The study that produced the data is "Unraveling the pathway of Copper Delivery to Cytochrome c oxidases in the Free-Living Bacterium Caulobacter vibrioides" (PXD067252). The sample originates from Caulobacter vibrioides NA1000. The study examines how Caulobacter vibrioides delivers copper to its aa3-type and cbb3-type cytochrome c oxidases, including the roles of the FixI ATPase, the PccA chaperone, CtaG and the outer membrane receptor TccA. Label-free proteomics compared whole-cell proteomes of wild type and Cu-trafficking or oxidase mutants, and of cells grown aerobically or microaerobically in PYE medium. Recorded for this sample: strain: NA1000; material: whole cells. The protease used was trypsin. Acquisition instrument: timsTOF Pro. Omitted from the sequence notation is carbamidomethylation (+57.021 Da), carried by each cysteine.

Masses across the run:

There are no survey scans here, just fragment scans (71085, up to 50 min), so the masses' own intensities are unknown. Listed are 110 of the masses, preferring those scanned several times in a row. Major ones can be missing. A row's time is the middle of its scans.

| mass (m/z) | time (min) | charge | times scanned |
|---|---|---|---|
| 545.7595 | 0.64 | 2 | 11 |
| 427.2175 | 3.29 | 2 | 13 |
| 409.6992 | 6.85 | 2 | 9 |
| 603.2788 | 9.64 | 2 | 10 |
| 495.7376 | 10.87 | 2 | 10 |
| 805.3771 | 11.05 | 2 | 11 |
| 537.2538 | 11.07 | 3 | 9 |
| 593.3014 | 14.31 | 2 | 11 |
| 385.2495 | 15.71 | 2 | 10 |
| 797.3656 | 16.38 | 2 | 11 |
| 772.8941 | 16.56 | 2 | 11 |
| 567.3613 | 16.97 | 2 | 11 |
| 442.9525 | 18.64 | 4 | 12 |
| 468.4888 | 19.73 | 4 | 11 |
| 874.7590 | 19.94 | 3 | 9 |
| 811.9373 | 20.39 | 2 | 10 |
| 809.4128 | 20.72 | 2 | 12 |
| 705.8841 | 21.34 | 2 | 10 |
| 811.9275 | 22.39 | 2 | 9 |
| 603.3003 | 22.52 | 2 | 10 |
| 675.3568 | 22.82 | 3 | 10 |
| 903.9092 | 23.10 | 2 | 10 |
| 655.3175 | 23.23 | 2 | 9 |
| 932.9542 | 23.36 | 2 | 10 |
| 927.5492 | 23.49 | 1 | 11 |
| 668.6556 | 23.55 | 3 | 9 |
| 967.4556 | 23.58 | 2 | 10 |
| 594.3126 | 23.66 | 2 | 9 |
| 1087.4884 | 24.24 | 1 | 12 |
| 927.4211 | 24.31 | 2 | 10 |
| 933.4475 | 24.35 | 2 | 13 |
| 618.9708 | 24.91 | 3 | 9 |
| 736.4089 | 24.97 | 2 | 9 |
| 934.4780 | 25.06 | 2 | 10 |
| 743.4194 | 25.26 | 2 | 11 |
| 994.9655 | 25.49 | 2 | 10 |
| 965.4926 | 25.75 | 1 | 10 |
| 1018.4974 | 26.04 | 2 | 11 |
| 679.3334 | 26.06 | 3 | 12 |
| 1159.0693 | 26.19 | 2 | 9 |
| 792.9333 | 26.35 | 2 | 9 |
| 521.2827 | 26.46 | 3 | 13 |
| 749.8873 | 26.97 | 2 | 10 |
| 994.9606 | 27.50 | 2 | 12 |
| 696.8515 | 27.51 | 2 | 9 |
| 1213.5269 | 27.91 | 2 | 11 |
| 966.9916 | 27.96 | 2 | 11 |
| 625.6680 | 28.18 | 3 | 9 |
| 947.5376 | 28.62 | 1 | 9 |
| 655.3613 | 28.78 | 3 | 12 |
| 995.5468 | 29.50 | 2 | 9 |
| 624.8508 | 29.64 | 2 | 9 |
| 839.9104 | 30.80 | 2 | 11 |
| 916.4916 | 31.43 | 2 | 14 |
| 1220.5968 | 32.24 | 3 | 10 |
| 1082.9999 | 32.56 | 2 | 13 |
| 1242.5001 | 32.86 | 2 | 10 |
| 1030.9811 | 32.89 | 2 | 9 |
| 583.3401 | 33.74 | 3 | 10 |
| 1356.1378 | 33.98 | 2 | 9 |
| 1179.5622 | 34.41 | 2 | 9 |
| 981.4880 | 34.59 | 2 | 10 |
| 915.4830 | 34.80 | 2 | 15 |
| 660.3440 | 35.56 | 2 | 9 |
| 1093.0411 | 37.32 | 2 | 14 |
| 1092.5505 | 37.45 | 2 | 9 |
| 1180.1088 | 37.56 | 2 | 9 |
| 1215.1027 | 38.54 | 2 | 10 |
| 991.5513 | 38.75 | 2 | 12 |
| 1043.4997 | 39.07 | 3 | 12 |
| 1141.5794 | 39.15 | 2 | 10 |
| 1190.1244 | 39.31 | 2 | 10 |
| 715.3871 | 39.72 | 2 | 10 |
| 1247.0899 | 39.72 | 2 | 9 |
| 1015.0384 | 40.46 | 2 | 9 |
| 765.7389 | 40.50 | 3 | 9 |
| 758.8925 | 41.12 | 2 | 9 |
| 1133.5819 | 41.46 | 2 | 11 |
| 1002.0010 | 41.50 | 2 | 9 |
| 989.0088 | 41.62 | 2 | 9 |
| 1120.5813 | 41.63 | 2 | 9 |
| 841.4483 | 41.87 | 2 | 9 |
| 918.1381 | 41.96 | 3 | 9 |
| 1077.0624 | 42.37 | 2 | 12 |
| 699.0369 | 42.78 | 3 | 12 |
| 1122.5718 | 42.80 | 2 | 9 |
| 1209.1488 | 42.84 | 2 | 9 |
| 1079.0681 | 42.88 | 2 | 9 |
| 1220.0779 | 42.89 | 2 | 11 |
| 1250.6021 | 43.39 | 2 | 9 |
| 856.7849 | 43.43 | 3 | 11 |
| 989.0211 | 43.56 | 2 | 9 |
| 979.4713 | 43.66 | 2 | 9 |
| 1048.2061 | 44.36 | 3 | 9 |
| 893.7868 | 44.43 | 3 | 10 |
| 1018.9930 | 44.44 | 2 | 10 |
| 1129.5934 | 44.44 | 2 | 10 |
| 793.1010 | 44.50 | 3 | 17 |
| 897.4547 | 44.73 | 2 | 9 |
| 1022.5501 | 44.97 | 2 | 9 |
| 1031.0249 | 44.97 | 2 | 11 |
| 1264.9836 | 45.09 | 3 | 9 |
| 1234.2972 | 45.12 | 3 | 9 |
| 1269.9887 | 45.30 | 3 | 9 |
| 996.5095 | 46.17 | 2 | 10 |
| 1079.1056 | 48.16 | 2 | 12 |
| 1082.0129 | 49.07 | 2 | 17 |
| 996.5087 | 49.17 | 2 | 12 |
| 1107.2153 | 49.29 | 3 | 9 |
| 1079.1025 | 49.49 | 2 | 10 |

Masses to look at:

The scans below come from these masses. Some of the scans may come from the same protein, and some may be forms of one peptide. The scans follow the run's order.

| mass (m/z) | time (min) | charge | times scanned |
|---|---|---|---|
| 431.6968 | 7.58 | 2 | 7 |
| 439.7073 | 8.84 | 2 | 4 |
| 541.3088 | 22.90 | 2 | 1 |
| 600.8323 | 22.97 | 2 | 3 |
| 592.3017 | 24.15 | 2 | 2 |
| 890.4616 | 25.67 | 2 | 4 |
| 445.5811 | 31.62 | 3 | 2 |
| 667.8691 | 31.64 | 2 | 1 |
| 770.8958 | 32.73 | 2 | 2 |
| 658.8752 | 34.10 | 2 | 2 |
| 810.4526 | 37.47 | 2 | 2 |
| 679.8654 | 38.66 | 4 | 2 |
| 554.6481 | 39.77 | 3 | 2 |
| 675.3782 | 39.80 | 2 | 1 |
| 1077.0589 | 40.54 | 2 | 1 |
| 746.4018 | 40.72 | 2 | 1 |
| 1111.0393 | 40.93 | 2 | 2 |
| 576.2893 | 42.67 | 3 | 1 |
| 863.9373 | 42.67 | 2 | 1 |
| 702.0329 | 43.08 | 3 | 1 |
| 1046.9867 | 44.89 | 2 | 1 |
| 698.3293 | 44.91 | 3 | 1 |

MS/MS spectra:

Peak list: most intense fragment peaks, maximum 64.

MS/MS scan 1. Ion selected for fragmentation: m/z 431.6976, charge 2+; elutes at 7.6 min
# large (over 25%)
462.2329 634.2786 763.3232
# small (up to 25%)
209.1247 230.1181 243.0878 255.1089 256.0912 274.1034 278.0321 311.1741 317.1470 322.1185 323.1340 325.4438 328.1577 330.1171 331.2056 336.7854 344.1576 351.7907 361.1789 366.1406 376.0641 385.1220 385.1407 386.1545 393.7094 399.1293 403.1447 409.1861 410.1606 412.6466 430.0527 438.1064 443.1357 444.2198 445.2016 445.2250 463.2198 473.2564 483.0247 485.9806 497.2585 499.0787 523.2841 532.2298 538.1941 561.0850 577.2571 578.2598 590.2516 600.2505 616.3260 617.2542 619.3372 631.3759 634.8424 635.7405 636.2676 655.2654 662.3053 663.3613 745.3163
Call: VEGDTADR (0.99)
From: Glycosyltransferase involved in cell wall biogenesis (CCNA_01392, A0A0H3C6E9)
Ion assignments: 256.0912 = GDT-18 internal, 274.1034 = GDT internal, 344.1576 = y3-17, 361.1789 = y3, 403.1447 = EGDT internal, 444.2198 = y4-18, 445.2016 = y4-17, 462.2329 = y4, 577.2571 = y5, 617.2542 = y6-17, 634.2786 = y6, 745.3163 = y7-18, 763.3232 = y7

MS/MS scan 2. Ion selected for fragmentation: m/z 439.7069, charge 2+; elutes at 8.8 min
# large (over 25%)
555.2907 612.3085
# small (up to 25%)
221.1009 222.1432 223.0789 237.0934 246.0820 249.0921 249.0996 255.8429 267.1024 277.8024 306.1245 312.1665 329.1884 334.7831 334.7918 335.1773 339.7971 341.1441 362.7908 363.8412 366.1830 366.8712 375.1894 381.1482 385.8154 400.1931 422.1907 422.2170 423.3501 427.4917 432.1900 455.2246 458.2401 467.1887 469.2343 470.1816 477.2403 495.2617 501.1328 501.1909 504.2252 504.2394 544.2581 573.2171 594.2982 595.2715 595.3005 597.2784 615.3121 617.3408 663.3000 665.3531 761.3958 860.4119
Call: EHGPEGPR (0.99)
From: Molybdopterin synthase catalytic subunit (moaE, Q9AC50)
Ion assignments: 249.0996 = b2-18, 306.1245 = b3-18, 312.1665 = y3-17, 329.1884 = y3, 341.1441 = GPEG internal, 366.1830 = y7-18^2, 375.1894 = y7^2, 458.2401 = y4, 555.2907 = y5, 594.2982 = y6-18, 612.3085 = y6

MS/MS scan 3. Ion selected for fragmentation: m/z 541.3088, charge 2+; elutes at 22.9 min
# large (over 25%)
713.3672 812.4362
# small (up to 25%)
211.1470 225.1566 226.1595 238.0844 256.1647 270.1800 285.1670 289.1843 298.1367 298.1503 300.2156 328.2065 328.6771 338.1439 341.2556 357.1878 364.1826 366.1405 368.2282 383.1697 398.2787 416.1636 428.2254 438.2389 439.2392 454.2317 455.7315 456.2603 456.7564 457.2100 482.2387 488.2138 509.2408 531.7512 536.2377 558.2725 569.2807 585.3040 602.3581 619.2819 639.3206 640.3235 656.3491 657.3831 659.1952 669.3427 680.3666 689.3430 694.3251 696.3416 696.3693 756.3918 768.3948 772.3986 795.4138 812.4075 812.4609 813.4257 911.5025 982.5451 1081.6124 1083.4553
Call: VAVVGAT(-h2o)GNVGR (0.85)
From: Aspartate-semialdehyde dehydrogenase (asd, A0A0H3C356)
Ion assignments: 256.1647 = VVG internal, 270.1800 = b3, 328.6771 = y7^2, 357.1878 = y8^2, 428.2254 = y4-17, 456.2603 = y10^2, 585.3040 = y6, 639.3206 = y7-17, 656.3491 = y7, 696.3416 = y8-17, 713.3672 = y8, 795.4138 = y9-17, 812.4362 = y9, 911.5025 = y10, 982.5451 = y11, 1081.6124 = prec

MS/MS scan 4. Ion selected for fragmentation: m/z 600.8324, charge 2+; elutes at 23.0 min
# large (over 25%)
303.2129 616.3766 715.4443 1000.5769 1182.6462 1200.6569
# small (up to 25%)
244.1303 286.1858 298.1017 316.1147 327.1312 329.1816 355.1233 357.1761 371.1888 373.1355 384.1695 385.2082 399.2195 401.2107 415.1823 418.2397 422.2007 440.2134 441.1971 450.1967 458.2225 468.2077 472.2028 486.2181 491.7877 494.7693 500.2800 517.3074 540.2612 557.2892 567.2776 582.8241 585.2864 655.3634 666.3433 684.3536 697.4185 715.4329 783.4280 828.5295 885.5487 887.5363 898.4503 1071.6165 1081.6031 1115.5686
Call: EADGIVVVDKR (0.99)
From: Aspartate-semialdehyde dehydrogenase (asd, A0A0H3C356)
Ion assignments: 244.1303 = DK internal, 286.1858 = y2-17, 298.1017 = b3-18, 303.2129 = y2, 316.1147 = b3, 355.1233 = b4-18, 357.1761 = ADGI internal, 373.1355 = b4, 385.2082 = DGIV internal, 401.2107 = y3-17, 418.2397 = y3, 458.2225 = a5, 468.2077 = b5-18, 486.2181 = b5, 491.7877 = y9-18^2, 500.2800 = y4-17, 517.3074 = y4, 557.2892 = a6, 567.2776 = b6-18, 585.2864 = b6, 616.3766 = y5, 666.3433 = b7-18, 684.3536 = b7, 715.4443 = y6, 783.4280 = b8, 828.5295 = y7, 885.5487 = y8, 898.4503 = b9, 1000.5769 = y9, 1071.6165 = y10, 1200.6569 = prec

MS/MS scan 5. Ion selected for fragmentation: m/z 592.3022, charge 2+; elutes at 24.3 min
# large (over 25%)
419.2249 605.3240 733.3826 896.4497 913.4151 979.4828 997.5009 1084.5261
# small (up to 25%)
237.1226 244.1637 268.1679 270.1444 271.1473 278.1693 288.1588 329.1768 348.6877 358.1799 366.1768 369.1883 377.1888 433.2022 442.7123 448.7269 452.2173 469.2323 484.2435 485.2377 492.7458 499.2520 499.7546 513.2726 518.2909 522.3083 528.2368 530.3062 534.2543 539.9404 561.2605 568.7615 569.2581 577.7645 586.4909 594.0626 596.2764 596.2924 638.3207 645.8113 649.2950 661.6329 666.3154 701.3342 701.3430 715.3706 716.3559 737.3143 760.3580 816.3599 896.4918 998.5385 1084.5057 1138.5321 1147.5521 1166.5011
Call: VSTYQSVSGAGK (0.99)
From: Aspartate-semialdehyde dehydrogenase (asd, A0A0H3C356)
Ion assignments: 270.1444 = b3-18, 288.1588 = b3, 419.2249 = y5, 433.2022 = b4-18, 448.7269 = y9^2, 499.2520 = y10^2, 518.2909 = y6, 534.2543 = y11-17^2, 561.2605 = b5-18, 605.3240 = y7, 666.3154 = b6, 715.3706 = y8-18, 716.3559 = y8-17, 733.3826 = y8, 896.4497 = y9, 979.4828 = y10-18, 997.5009 = y10, 1084.5261 = y11

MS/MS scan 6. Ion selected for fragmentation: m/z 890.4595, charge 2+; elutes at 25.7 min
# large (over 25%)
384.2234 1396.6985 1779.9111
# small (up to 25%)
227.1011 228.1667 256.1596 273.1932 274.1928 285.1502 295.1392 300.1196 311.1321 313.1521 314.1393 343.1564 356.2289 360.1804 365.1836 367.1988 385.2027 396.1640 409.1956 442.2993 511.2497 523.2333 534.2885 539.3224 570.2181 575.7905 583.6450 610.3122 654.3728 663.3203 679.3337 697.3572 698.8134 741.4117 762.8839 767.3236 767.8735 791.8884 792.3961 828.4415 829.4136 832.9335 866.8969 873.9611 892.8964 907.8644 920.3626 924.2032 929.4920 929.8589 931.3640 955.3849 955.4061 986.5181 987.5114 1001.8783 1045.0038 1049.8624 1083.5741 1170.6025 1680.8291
Call: VVGQPESPGTSSPDPVVK (0.99)
From: TolA protein (tolA, A0A0H3CD06)
Ion assignments: 227.1011 = PE internal, 228.1667 = a3, 300.1196 = SPD internal, 356.2289 = a4, 367.1988 = b4-17, 384.2234 = b4, 442.2993 = y4, 539.3224 = y5-18, 610.3122 = b6, 654.3728 = y6, 679.3337 = b7-18, 697.3572 = b7, 741.4117 = y7, 762.8839 = y15^2, 828.4415 = y8, 929.4920 = y9, 986.5181 = y10, 1083.5741 = y11, 1170.6025 = y12, 1396.6985 = y14, 1680.8291 = y17, 1779.9111 = prec

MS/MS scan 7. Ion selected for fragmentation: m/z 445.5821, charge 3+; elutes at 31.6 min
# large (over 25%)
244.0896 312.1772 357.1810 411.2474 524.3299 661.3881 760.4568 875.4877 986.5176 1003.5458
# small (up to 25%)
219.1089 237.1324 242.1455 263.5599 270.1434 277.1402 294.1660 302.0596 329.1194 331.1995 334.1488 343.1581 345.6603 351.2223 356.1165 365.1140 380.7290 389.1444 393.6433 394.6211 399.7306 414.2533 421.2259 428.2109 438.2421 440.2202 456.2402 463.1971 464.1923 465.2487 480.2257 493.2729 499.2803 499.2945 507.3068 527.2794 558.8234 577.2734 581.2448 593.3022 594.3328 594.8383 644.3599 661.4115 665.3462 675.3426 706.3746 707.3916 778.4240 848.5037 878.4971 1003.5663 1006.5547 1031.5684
Call: FALQDVHIVHR (0.99)
From: Molybdopterin synthase catalytic subunit (moaE, Q9AC50)
Ion assignments: 219.1089 = b2, 237.1324 = VH internal, 294.1660 = y2-18, 312.1772 = y2, 331.1995 = y5^2, 343.1581 = QDV internal, 380.7290 = y6^2, 411.2474 = y3, 428.2109 = ALQD internal, 438.2421 = y7^2, 465.2487 = DVHI internal, 493.2729 = y8-18^2, 507.3068 = y4-17, 524.3299 = y4, 558.8234 = y9^2, 594.3328 = y10^2, 594.8383 = y10^2 iso1, 644.3599 = y5-17, 661.3881 = y5, 760.4568 = y6, 875.4877 = y7, 986.5176 = y8-17, 1003.5458 = y8, 1006.5547 = b9-17

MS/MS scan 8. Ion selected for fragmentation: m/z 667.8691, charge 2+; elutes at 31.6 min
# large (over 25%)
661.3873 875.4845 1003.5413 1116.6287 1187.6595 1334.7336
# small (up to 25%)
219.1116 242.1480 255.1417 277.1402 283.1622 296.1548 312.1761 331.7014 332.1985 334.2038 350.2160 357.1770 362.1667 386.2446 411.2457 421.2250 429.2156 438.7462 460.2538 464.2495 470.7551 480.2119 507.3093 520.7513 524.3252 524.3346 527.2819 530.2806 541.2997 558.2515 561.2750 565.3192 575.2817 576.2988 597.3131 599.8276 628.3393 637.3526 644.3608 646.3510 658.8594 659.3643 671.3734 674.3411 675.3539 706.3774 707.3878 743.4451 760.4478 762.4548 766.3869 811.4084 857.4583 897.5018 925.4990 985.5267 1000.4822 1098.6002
Same neutral mass as scan 7, at another charge and at about the same time. Recurring here: that scan's b2, y2, y3, y4, y5, y6, y7 and y8.
Call: FALQDVHIVHR (0.99)
From: Molybdopterin synthase catalytic subunit (moaE, Q9AC50)
Ion assignments: 219.1116 = b2, 242.1480 = LQ internal, 312.1761 = y2, 332.1985 = b3, 350.2160 = VHI internal, 357.1770 = LQD internal, 411.2457 = y3, 460.2538 = b4, 507.3093 = y4-17, 524.3346 = y4, 558.2515 = b5-17, 575.2817 = b5, 644.3608 = y5-17, 646.3510 = a6, 658.8594 = prec-18^2, 659.3643 = prec-17^2, 661.3873 = y5, 674.3411 = b6, 760.4478 = y6, 811.4084 = b7, 875.4845 = y7, 985.5267 = y8-18, 1003.5413 = y8, 1098.6002 = y9-18, 1116.6287 = y9, 1187.6595 = y10, 1334.7336 = prec

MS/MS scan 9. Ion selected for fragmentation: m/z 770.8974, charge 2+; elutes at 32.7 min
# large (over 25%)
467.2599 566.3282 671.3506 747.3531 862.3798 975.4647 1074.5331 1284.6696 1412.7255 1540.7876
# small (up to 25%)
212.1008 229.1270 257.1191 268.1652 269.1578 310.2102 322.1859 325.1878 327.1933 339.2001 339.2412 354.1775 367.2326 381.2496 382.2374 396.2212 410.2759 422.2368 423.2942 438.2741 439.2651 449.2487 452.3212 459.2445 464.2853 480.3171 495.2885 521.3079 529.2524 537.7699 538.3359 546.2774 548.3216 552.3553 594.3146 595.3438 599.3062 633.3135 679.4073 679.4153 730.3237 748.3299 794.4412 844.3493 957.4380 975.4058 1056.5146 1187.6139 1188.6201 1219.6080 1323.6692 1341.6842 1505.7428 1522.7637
Call: GAAGPIVIDNSSHFR (0.99)
From: Aspartate-semialdehyde dehydrogenase (asd, A0A0H3C356)
Ion assignments: 268.1652 = GPI internal, 310.2102 = PIV internal, 322.1859 = y2, 339.2001 = AGPI internal, 354.1775 = b5, 367.2326 = GPIV internal, 423.2942 = PIVI internal, 439.2651 = a6, 449.2487 = b6-18, 459.2445 = y3, 467.2599 = b6, 529.2524 = y4-17, 537.7699 = y9^2, 538.3359 = a7, 546.2774 = y4, 548.3216 = b7-18, 566.3282 = b7, 594.3146 = y10^2, 633.3135 = y5, 671.3506 = y12^2, 679.4153 = b8, 730.3237 = y6-17, 747.3531 = y6, 794.4412 = b9, 862.3798 = y7, 975.4647 = y8, 1056.5146 = y9-18, 1074.5331 = y9, 1187.6139 = y10, 1219.6080 = b13, 1284.6696 = y11, 1323.6692 = y12-18, 1341.6842 = y12, 1412.7255 = y13, 1540.7876 = prec

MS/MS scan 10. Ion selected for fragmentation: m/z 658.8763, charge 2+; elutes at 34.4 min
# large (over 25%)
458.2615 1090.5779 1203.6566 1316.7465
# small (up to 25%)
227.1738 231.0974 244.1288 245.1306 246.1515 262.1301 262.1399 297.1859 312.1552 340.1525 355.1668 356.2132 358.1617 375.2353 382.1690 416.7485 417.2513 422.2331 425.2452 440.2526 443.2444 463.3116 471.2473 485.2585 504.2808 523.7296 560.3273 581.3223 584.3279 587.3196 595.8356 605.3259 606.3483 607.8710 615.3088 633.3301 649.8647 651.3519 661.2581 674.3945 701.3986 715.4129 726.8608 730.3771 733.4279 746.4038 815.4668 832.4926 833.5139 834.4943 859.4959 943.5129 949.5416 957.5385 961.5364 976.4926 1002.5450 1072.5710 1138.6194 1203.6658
Call: ILEEVKFPVDK (0.99)
From: Aspartate-semialdehyde dehydrogenase (asd, A0A0H3C356)
Ion assignments: 227.1738 = b2, 244.1288 = y2-18, 245.1306 = FP internal, 262.1399 = y2, 312.1552 = PVD internal, 340.1525 = EEV-18 internal, 356.2132 = b3, 358.1617 = EEV internal, 416.7485 = y7^2, 440.2526 = y4-18, 458.2615 = y4, 471.2473 = LEEV internal, 485.2585 = b4, 504.2808 = EVKF internal, 584.3279 = b5, 587.3196 = y5-18, 605.3259 = y5, 649.8647 = prec-18^2, 715.4129 = y6-18, 733.4279 = y6, 815.4668 = y7-17, 832.4926 = y7, 859.4959 = b7, 943.5129 = y8-18, 961.5364 = y8, 1072.5710 = y9-18, 1090.5779 = y9, 1203.6658 = y10, 1316.7465 = prec

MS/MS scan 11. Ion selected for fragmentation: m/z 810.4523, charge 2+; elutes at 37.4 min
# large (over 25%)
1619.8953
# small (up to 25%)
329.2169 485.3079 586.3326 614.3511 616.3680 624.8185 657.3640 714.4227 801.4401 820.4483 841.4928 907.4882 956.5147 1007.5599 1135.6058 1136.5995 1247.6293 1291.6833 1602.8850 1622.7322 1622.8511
Call: KSIGVEVSFGNEILK (0.90)
From: Aspartate-semialdehyde dehydrogenase (asd, A0A0H3C356)
Ion assignments: 329.2169 = b3, 485.3079 = b5, 614.3511 = b6, 616.3680 = y5, 801.4401 = prec-18^2, 820.4483 = y7, 907.4882 = y8, 1135.6058 = y10, 1136.5995 = y10 iso1, 1247.6293 = b12, 1291.6833 = y12, 1619.8953 = prec

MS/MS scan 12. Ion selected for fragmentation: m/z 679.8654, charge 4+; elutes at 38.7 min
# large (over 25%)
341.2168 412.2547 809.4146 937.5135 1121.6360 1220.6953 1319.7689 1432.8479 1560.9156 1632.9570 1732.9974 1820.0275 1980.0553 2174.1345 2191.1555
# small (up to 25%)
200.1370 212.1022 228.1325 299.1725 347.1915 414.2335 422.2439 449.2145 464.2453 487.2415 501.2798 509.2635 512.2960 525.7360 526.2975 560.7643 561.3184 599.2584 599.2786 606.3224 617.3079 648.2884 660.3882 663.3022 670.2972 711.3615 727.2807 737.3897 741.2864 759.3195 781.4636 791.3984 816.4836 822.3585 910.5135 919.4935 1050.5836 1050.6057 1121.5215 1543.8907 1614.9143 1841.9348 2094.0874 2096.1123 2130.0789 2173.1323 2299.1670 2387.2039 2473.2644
Call: NIIANPNCSTAQLVVALKPLHDEAK (0.99)
From: Aspartate-semialdehyde dehydrogenase (asd, A0A0H3C356)
Ion assignments: 200.1370 = a2, 212.1022 = NP internal, 228.1325 = b2, 299.1725 = IAN internal, 341.2168 = b3, 347.1915 = y3, 412.2547 = b4, 414.2335 = TAQL internal, 509.2635 = b5-17, 526.2975 = b5, 561.3184 = y10^2, 599.2786 = y5, 606.3224 = b6-17, 660.3882 = y12^2, 737.3897 = b7, 791.3984 = y7-18, 809.4146 = y7, 816.4836 = y15^2, 910.5135 = y17^2, 919.4935 = y8-18, 937.5135 = y8, 1050.5836 = y9, 1121.6360 = y10, 1220.6953 = y11, 1319.7689 = y12, 1432.8479 = y13, 1543.8907 = y14-17, 1560.9156 = y14, 1614.9143 = y15-17, 1732.9974 = y16, 1820.0275 = y17, 1980.0553 = y18, 2094.0874 = y19, 2173.1323 = y20-18, 2174.1345 = y20-17, 2191.1555 = y20

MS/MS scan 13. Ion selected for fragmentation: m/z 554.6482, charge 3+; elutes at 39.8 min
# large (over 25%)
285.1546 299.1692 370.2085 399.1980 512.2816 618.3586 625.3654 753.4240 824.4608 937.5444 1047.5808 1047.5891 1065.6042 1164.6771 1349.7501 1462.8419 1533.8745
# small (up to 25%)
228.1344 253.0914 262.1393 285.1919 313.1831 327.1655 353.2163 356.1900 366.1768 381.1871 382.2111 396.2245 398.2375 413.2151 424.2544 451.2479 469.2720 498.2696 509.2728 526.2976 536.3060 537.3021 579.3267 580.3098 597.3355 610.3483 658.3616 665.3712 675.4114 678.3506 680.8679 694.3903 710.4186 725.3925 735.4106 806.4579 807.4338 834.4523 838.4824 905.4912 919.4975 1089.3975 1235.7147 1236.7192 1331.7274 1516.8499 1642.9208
Call: GAALNAVQIAQLLHDK (0.99)
From: Aspartate-semialdehyde dehydrogenase (asd, A0A0H3C356)
Ion assignments: 228.1344 = LN internal, 253.0914 = HD internal, 262.1393 = y2, 285.1546 = NAV internal, 285.1919 = a4, 299.1692 = ALN internal, 313.1831 = b4, 366.1768 = LHD internal, 370.2085 = AALN internal, 381.1871 = y3-18, 398.2375 = LNAV internal, 399.1980 = y3, 413.2151 = NAVQ internal, 469.2720 = y8^2, 498.2696 = b6, 512.2816 = y4, 579.3267 = b7-18, 580.3098 = b7-17, 597.3355 = b7, 618.3586 = y11^2, 625.3654 = y5, 725.3925 = b8, 735.4106 = y6-18, 753.4240 = y6, 806.4579 = y7-18, 807.4338 = y7-17, 824.4608 = y7, 838.4824 = b9, 937.5444 = y8, 1047.5891 = y9-18, 1065.6042 = y9, 1164.6771 = y10, 1235.7147 = y11, 1349.7501 = y12, 1462.8419 = y13, 1516.8499 = y14-17, 1533.8745 = y14

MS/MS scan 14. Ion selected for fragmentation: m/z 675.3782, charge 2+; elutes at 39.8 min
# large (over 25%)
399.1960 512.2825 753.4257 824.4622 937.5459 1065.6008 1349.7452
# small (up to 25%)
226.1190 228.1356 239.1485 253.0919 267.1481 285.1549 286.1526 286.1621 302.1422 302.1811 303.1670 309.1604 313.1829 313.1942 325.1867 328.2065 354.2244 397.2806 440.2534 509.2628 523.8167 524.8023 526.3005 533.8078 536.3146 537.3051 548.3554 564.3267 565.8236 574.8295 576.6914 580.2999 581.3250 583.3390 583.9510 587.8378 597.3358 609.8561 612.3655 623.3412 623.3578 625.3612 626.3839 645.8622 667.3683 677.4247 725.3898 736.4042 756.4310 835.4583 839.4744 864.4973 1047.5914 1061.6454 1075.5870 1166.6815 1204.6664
Relative to scan 13, this peptide measures about 312.18 Da lighter. The peaks in common include scan 13's y3, y4, y5, y6, y7, y8 and y9. Shifted by that mass: scan 13's b7 to 285.1549 (b3 here), b9 to 526.3005 (b5 here).
Call: NAVQIAQLLHDK (0.99)
From: Aspartate-semialdehyde dehydrogenase (asd, A0A0H3C356)
Ion assignments: 228.1356 = VQ internal, 253.0919 = HD internal, 267.1481 = b3-18, 285.1549 = b3, 399.1960 = y3, 512.2825 = y4, 526.3005 = b5, 580.2999 = b6-17, 597.3358 = b6, 625.3612 = y5, 725.3898 = b7, 736.4042 = y6-17, 753.4257 = y6, 824.4622 = y7, 937.5459 = y8, 1047.5914 = y9-18, 1065.6008 = y9, 1349.7452 = prec

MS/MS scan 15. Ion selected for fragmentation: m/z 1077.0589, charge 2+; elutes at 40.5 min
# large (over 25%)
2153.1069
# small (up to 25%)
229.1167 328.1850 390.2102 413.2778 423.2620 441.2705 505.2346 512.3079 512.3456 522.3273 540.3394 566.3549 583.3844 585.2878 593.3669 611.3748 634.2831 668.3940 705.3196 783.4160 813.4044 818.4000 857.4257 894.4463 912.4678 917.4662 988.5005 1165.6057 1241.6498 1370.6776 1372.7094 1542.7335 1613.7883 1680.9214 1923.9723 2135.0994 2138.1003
Call: EVVLVAGDEPGVAVLAEDSGAR (0.99)
From: Glycosyltransferase involved in cell wall biogenesis (CCNA_01392, A0A0H3C6E9)
Ion assignments: 229.1167 = b2, 328.1850 = b3, 390.2102 = y4, 413.2778 = a4, 423.2620 = b4-18, 441.2705 = b4, 505.2346 = y5, 512.3456 = a5, 522.3273 = b5-18, 540.3394 = b5, 593.3669 = b6-18, 611.3748 = b6, 634.2831 = y6, 668.3940 = b7, 705.3196 = y7, 783.4160 = b8, 818.4000 = y8, 894.4463 = b9-18, 912.4678 = b9, 917.4662 = y9, 988.5005 = y10, 1165.6057 = b12, 1241.6498 = y13, 1370.6776 = y14, 1542.7335 = y16, 1613.7883 = y17, 2153.1069 = prec

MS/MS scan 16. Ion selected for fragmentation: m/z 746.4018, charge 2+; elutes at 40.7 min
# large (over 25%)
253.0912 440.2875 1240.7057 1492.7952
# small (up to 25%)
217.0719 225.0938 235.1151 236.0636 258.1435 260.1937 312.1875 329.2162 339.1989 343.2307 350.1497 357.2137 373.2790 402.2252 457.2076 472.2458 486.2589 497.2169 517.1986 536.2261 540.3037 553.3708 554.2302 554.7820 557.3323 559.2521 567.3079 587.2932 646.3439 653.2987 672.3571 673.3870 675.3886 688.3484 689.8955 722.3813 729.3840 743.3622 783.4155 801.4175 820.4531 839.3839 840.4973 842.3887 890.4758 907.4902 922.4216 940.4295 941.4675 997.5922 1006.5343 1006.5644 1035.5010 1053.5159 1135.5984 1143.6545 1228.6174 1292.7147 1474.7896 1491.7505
Compared with scan 11, this peptide measures about 128.10 Da lighter. Shared peaks include that scan's y7, y8 and y10. Shifted by that mass: that scan's b5 to 357.2137 (b4 here), b6 to 486.2589 (b5 here).
Call: SIGVEVSFGNEILK (0.99)
From: Aspartate-semialdehyde dehydrogenase (asd, A0A0H3C356)
Ion assignments: 258.1435 = b3, 260.1937 = y2, 329.2162 = a4, 339.1989 = b4-18, 357.2137 = b4, 373.2790 = y3, 402.2252 = y7-17^2, 486.2589 = b5, 567.3079 = b6-18, 646.3439 = y12^2, 672.3571 = b7, 673.3870 = y6, 801.4175 = b8-18, 820.4531 = y7, 890.4758 = y8-17, 907.4902 = y8, 1006.5644 = y9, 1135.5984 = y10
Another precursor seems to contribute: DHPFGVWTLPPVK (2+, m/z 746.90): 253.0912 = b2, 343.2307 = y3, 440.2875 = y4, 497.2169 = b4, 553.3708 = y5, 653.2987 = b6, 839.3839 = b7, 840.4973 = y7, 940.4295 = b8, 1053.5159 = b9, 1143.6545 = y10, 1240.7057 = y11

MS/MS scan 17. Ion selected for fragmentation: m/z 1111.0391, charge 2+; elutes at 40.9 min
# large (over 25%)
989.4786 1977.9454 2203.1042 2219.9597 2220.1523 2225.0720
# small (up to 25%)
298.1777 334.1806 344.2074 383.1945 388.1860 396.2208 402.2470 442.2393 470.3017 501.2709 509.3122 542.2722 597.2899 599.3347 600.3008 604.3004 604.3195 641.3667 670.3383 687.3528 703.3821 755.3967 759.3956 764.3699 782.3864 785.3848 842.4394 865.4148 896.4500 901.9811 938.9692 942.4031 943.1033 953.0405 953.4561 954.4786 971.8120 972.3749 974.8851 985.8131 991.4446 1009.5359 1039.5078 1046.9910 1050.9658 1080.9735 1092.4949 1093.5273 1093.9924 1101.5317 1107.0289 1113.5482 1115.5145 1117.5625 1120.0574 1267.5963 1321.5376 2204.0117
Call: KDPTVENGLAFWCVSDNLR (0.90)
From: Aspartate-semialdehyde dehydrogenase (asd, A0A0H3C356)
Ion assignments: 298.1777 = PTV internal, 402.2470 = y3, 604.3004 = y5, 670.3383 = b6, 703.3821 = y6, 954.4786 = b9, 989.4786 = y17^2, 1046.9910 = y18^2, 1267.5963 = y10, 1977.9454 = y17

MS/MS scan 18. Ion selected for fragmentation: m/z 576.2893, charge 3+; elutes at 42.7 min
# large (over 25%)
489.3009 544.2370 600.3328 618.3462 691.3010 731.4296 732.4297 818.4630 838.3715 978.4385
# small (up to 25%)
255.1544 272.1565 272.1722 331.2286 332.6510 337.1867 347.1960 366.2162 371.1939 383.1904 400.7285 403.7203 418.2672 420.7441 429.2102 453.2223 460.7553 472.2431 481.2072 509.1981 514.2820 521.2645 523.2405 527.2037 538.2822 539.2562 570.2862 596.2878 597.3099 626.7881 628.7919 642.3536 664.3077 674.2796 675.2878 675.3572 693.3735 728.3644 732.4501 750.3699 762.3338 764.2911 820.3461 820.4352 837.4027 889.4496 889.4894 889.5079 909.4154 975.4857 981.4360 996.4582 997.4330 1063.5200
Call: KADNDFFASLEASIAK (0.99)
From: TolA protein (tolA, A0A0H3CD06)
Ion assignments: 331.2286 = y3, 366.2162 = y7^2, 400.7285 = y8-18^2, 418.2672 = y4, 429.2102 = b4, 481.2072 = DFFA internal, 489.3009 = y5, 527.2037 = b5-17, 544.2370 = b5, 570.2862 = prec-18^3, 600.3328 = y6-18, 618.3462 = y6, 674.2796 = b6-17, 691.3010 = b6, 731.4296 = y7, 818.4630 = y8, 820.3461 = b7-18, 838.3715 = b7, 889.5079 = y9, 909.4154 = b8, 978.4385 = b9-18, 996.4582 = b9

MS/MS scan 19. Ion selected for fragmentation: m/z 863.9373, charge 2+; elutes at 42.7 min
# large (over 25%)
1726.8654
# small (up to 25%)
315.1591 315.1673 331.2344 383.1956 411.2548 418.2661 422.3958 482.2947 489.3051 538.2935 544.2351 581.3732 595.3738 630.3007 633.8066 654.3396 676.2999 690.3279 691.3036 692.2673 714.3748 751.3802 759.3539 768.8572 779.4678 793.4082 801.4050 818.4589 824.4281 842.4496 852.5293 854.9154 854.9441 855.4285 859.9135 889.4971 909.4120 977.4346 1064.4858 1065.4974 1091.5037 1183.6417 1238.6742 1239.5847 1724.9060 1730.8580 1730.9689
Same neutral mass as scan 18, in a different charge state and at about the same time. Recurring here: scan 18's b5, b6, b8, y3, y4, y5, y8 and y9.
Call: KADNDFFASLEASIAK (0.99)
From: TolA protein (tolA, A0A0H3CD06)
Ion assignments: 315.1673 = b3, 331.2344 = y3, 418.2661 = y4, 489.3051 = y5, 544.2351 = b5, 691.3036 = b6, 818.4589 = y8, 854.9441 = prec-18^2, 855.4285 = prec-17^2, 889.4971 = y9, 909.4120 = b8, 1091.5037 = b10-18, 1183.6417 = y11, 1726.8654 = prec

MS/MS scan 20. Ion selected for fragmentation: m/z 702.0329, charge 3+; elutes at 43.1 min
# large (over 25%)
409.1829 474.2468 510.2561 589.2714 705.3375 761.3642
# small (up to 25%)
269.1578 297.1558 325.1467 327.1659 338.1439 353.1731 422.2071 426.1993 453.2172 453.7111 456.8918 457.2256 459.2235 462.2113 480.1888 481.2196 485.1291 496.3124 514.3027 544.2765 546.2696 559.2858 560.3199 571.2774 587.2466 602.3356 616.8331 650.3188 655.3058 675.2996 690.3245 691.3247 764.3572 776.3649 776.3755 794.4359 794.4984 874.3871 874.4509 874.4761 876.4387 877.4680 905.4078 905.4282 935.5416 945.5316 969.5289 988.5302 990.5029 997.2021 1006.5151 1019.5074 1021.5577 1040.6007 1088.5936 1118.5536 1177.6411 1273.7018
Call: AHEAAPAGAELVLLATDPMAR (0.99)
From: SirA/YedF/YeeD family regulatory protein (CCNA_03957, A0A0H3J1M1)
Ion assignments: 297.1558 = APAG internal, 338.1439 = b3, 353.1731 = b8^2, 409.1829 = b4, 426.1993 = PAGAE internal, 453.2172 = b10^2, 457.2256 = y4-17, 462.2113 = b5-18, 474.2468 = y4, 559.2858 = b12^2, 589.2714 = y5, 690.3245 = y6, 705.3375 = b8, 761.3642 = y7, 776.3649 = b9, 874.4509 = y8, 905.4078 = b10, 969.5289 = y9-18

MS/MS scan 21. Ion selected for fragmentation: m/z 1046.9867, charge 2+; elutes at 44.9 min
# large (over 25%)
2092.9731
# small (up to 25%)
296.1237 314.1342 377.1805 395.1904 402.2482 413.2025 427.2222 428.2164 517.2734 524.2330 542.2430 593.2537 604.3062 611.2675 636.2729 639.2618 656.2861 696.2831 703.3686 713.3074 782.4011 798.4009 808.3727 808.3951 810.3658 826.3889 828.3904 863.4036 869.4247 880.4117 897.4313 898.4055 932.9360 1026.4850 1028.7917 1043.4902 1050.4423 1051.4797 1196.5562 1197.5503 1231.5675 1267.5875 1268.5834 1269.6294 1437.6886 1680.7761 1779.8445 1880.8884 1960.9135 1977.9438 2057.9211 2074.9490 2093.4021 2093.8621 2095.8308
Against scan 17, this peptide measures about 128.10 Da lighter. The peaks in common include that scan's y3, y5, y6, y10 and y17. Shifted by that mass: that scan's b6 to 542.2430 (b5 here), b9 to 826.3889 (b8 here).
Call: DPTVENGLAFWCVSDNLR (0.99)
From: Aspartate-semialdehyde dehydrogenase (asd, A0A0H3C356)
Ion assignments: 296.1237 = b3-18, 314.1342 = b3, 395.1904 = b4-18, 402.2482 = y3, 413.2025 = b4, 517.2734 = y4, 524.2330 = b5-18, 542.2430 = b5, 593.2537 = FWCV internal, 604.3062 = y5, 639.2618 = b6-17, 656.2861 = b6, 696.2831 = b7-17, 703.3686 = y6, 713.3074 = b7, 798.4009 = a8, 808.3727 = b8-18, 826.3889 = b8, 863.4036 = y7, 880.4117 = b9-17, 897.4313 = b9, 1026.4850 = b10-18, 1196.5562 = y9, 1267.5875 = y10, 1268.5834 = y10 iso1, 1437.6886 = y12, 1680.7761 = y14, 1779.8445 = y15, 1880.8884 = y16, 1960.9135 = y17-17, 1977.9438 = y17, 2092.9731 = prec

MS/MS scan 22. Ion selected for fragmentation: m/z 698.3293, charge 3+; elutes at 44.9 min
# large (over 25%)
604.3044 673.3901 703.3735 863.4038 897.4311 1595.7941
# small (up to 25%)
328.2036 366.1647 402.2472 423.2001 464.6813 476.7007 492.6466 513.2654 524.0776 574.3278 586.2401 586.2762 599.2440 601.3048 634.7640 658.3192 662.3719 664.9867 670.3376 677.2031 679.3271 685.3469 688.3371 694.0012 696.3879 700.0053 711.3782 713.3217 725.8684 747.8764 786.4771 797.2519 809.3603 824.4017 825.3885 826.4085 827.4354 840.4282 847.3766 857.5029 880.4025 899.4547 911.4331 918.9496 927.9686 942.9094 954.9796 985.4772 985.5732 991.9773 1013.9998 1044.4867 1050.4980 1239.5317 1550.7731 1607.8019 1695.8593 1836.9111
Same neutral mass as scan 21, at another charge and at about the same time. The peaks in common include that scan's b9, y3, y5, y6 and y7.
Call: DPTVENGLAFWCVSDNLR (0.90)
From: Aspartate-semialdehyde dehydrogenase (asd, A0A0H3C356)
Ion assignments: 402.2472 = y3, 423.2001 = y7-18^2, 604.3044 = y5, 703.3735 = y6, 809.3603 = b8-17, 863.4038 = y7, 880.4025 = b9-17, 897.4311 = b9, 1044.4867 = b10

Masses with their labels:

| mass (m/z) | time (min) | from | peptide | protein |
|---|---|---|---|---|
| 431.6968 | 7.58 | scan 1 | VEGDTADR | Glycosyltransferase involved in cell wall biogenesis (A0A0H3C6E9) |
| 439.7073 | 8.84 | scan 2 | EHGPEGPR | moaE |
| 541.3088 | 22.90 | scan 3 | VAVVGAT(-h2o)GNVGR | asd |
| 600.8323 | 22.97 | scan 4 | EADGIVVVDKR | asd |
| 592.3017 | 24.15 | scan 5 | VSTYQSVSGAGK | asd |
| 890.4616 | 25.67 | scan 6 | VVGQPESPGTSSPDPVVK | tolA |
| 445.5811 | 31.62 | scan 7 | FALQDVHIVHR | moaE |
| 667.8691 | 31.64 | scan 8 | FALQDVHIVHR | moaE |
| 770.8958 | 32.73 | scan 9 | GAAGPIVIDNSSHFR | asd |
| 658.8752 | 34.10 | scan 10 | ILEEVKFPVDK | asd |
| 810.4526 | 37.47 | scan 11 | KSIGVEVSFGNEILK | asd |
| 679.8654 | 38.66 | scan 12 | NIIANPNCSTAQLVVALKPLHDEAK | asd |
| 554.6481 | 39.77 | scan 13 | GAALNAVQIAQLLHDK | asd |
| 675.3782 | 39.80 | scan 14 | NAVQIAQLLHDK | asd |
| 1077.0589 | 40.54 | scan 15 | EVVLVAGDEPGVAVLAEDSGAR | Glycosyltransferase involved in cell wall biogenesis (A0A0H3C6E9) |
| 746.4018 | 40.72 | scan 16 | SIGVEVSFGNEILK | asd |
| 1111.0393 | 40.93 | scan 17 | KDPTVENGLAFWCVSDNLR | asd |
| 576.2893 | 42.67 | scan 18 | KADNDFFASLEASIAK | tolA |
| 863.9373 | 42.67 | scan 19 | KADNDFFASLEASIAK | tolA |
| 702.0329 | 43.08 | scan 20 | AHEAAPAGAELVLLATDPMAR | SirA/YedF/YeeD family regulatory protein (A0A0H3J1M1) |
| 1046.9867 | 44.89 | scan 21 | DPTVENGLAFWCVSDNLR | asd |
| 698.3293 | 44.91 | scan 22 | DPTVENGLAFWCVSDNLR | asd |

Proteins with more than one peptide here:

- Scans 1 and 15: 2 peptides of Glycosyltransferase involved in cell wall biogenesis (CCNA_01392, A0A0H3C6E9). These scans cover residues 33-54 and 58-65 of its 155 residues.
- Scans 2, 7 and 8: 2 peptides of Molybdopterin synthase catalytic subunit (moaE, Q9AC50). These scans cover residues 70-80 and 124-131 of its 150 residues.
- Scans 3, 4, 5, 9, 10, 11, 12, 13, 14, 16, 17, 21 and 22: 12 peptides of Aspartate-semialdehyde dehydrogenase (asd, A0A0H3C356). These scans cover residues 5-16, 21-31, 39-53, 85-99, 122-146, 152-163, 264-274, 298-316 and 318-333 of its 342 residues.
- Scans 6, 18 and 19: 2 peptides of TolA protein (tolA, A0A0H3CD06). These scans cover residues 121-136 and 213-230 of its 270 residues.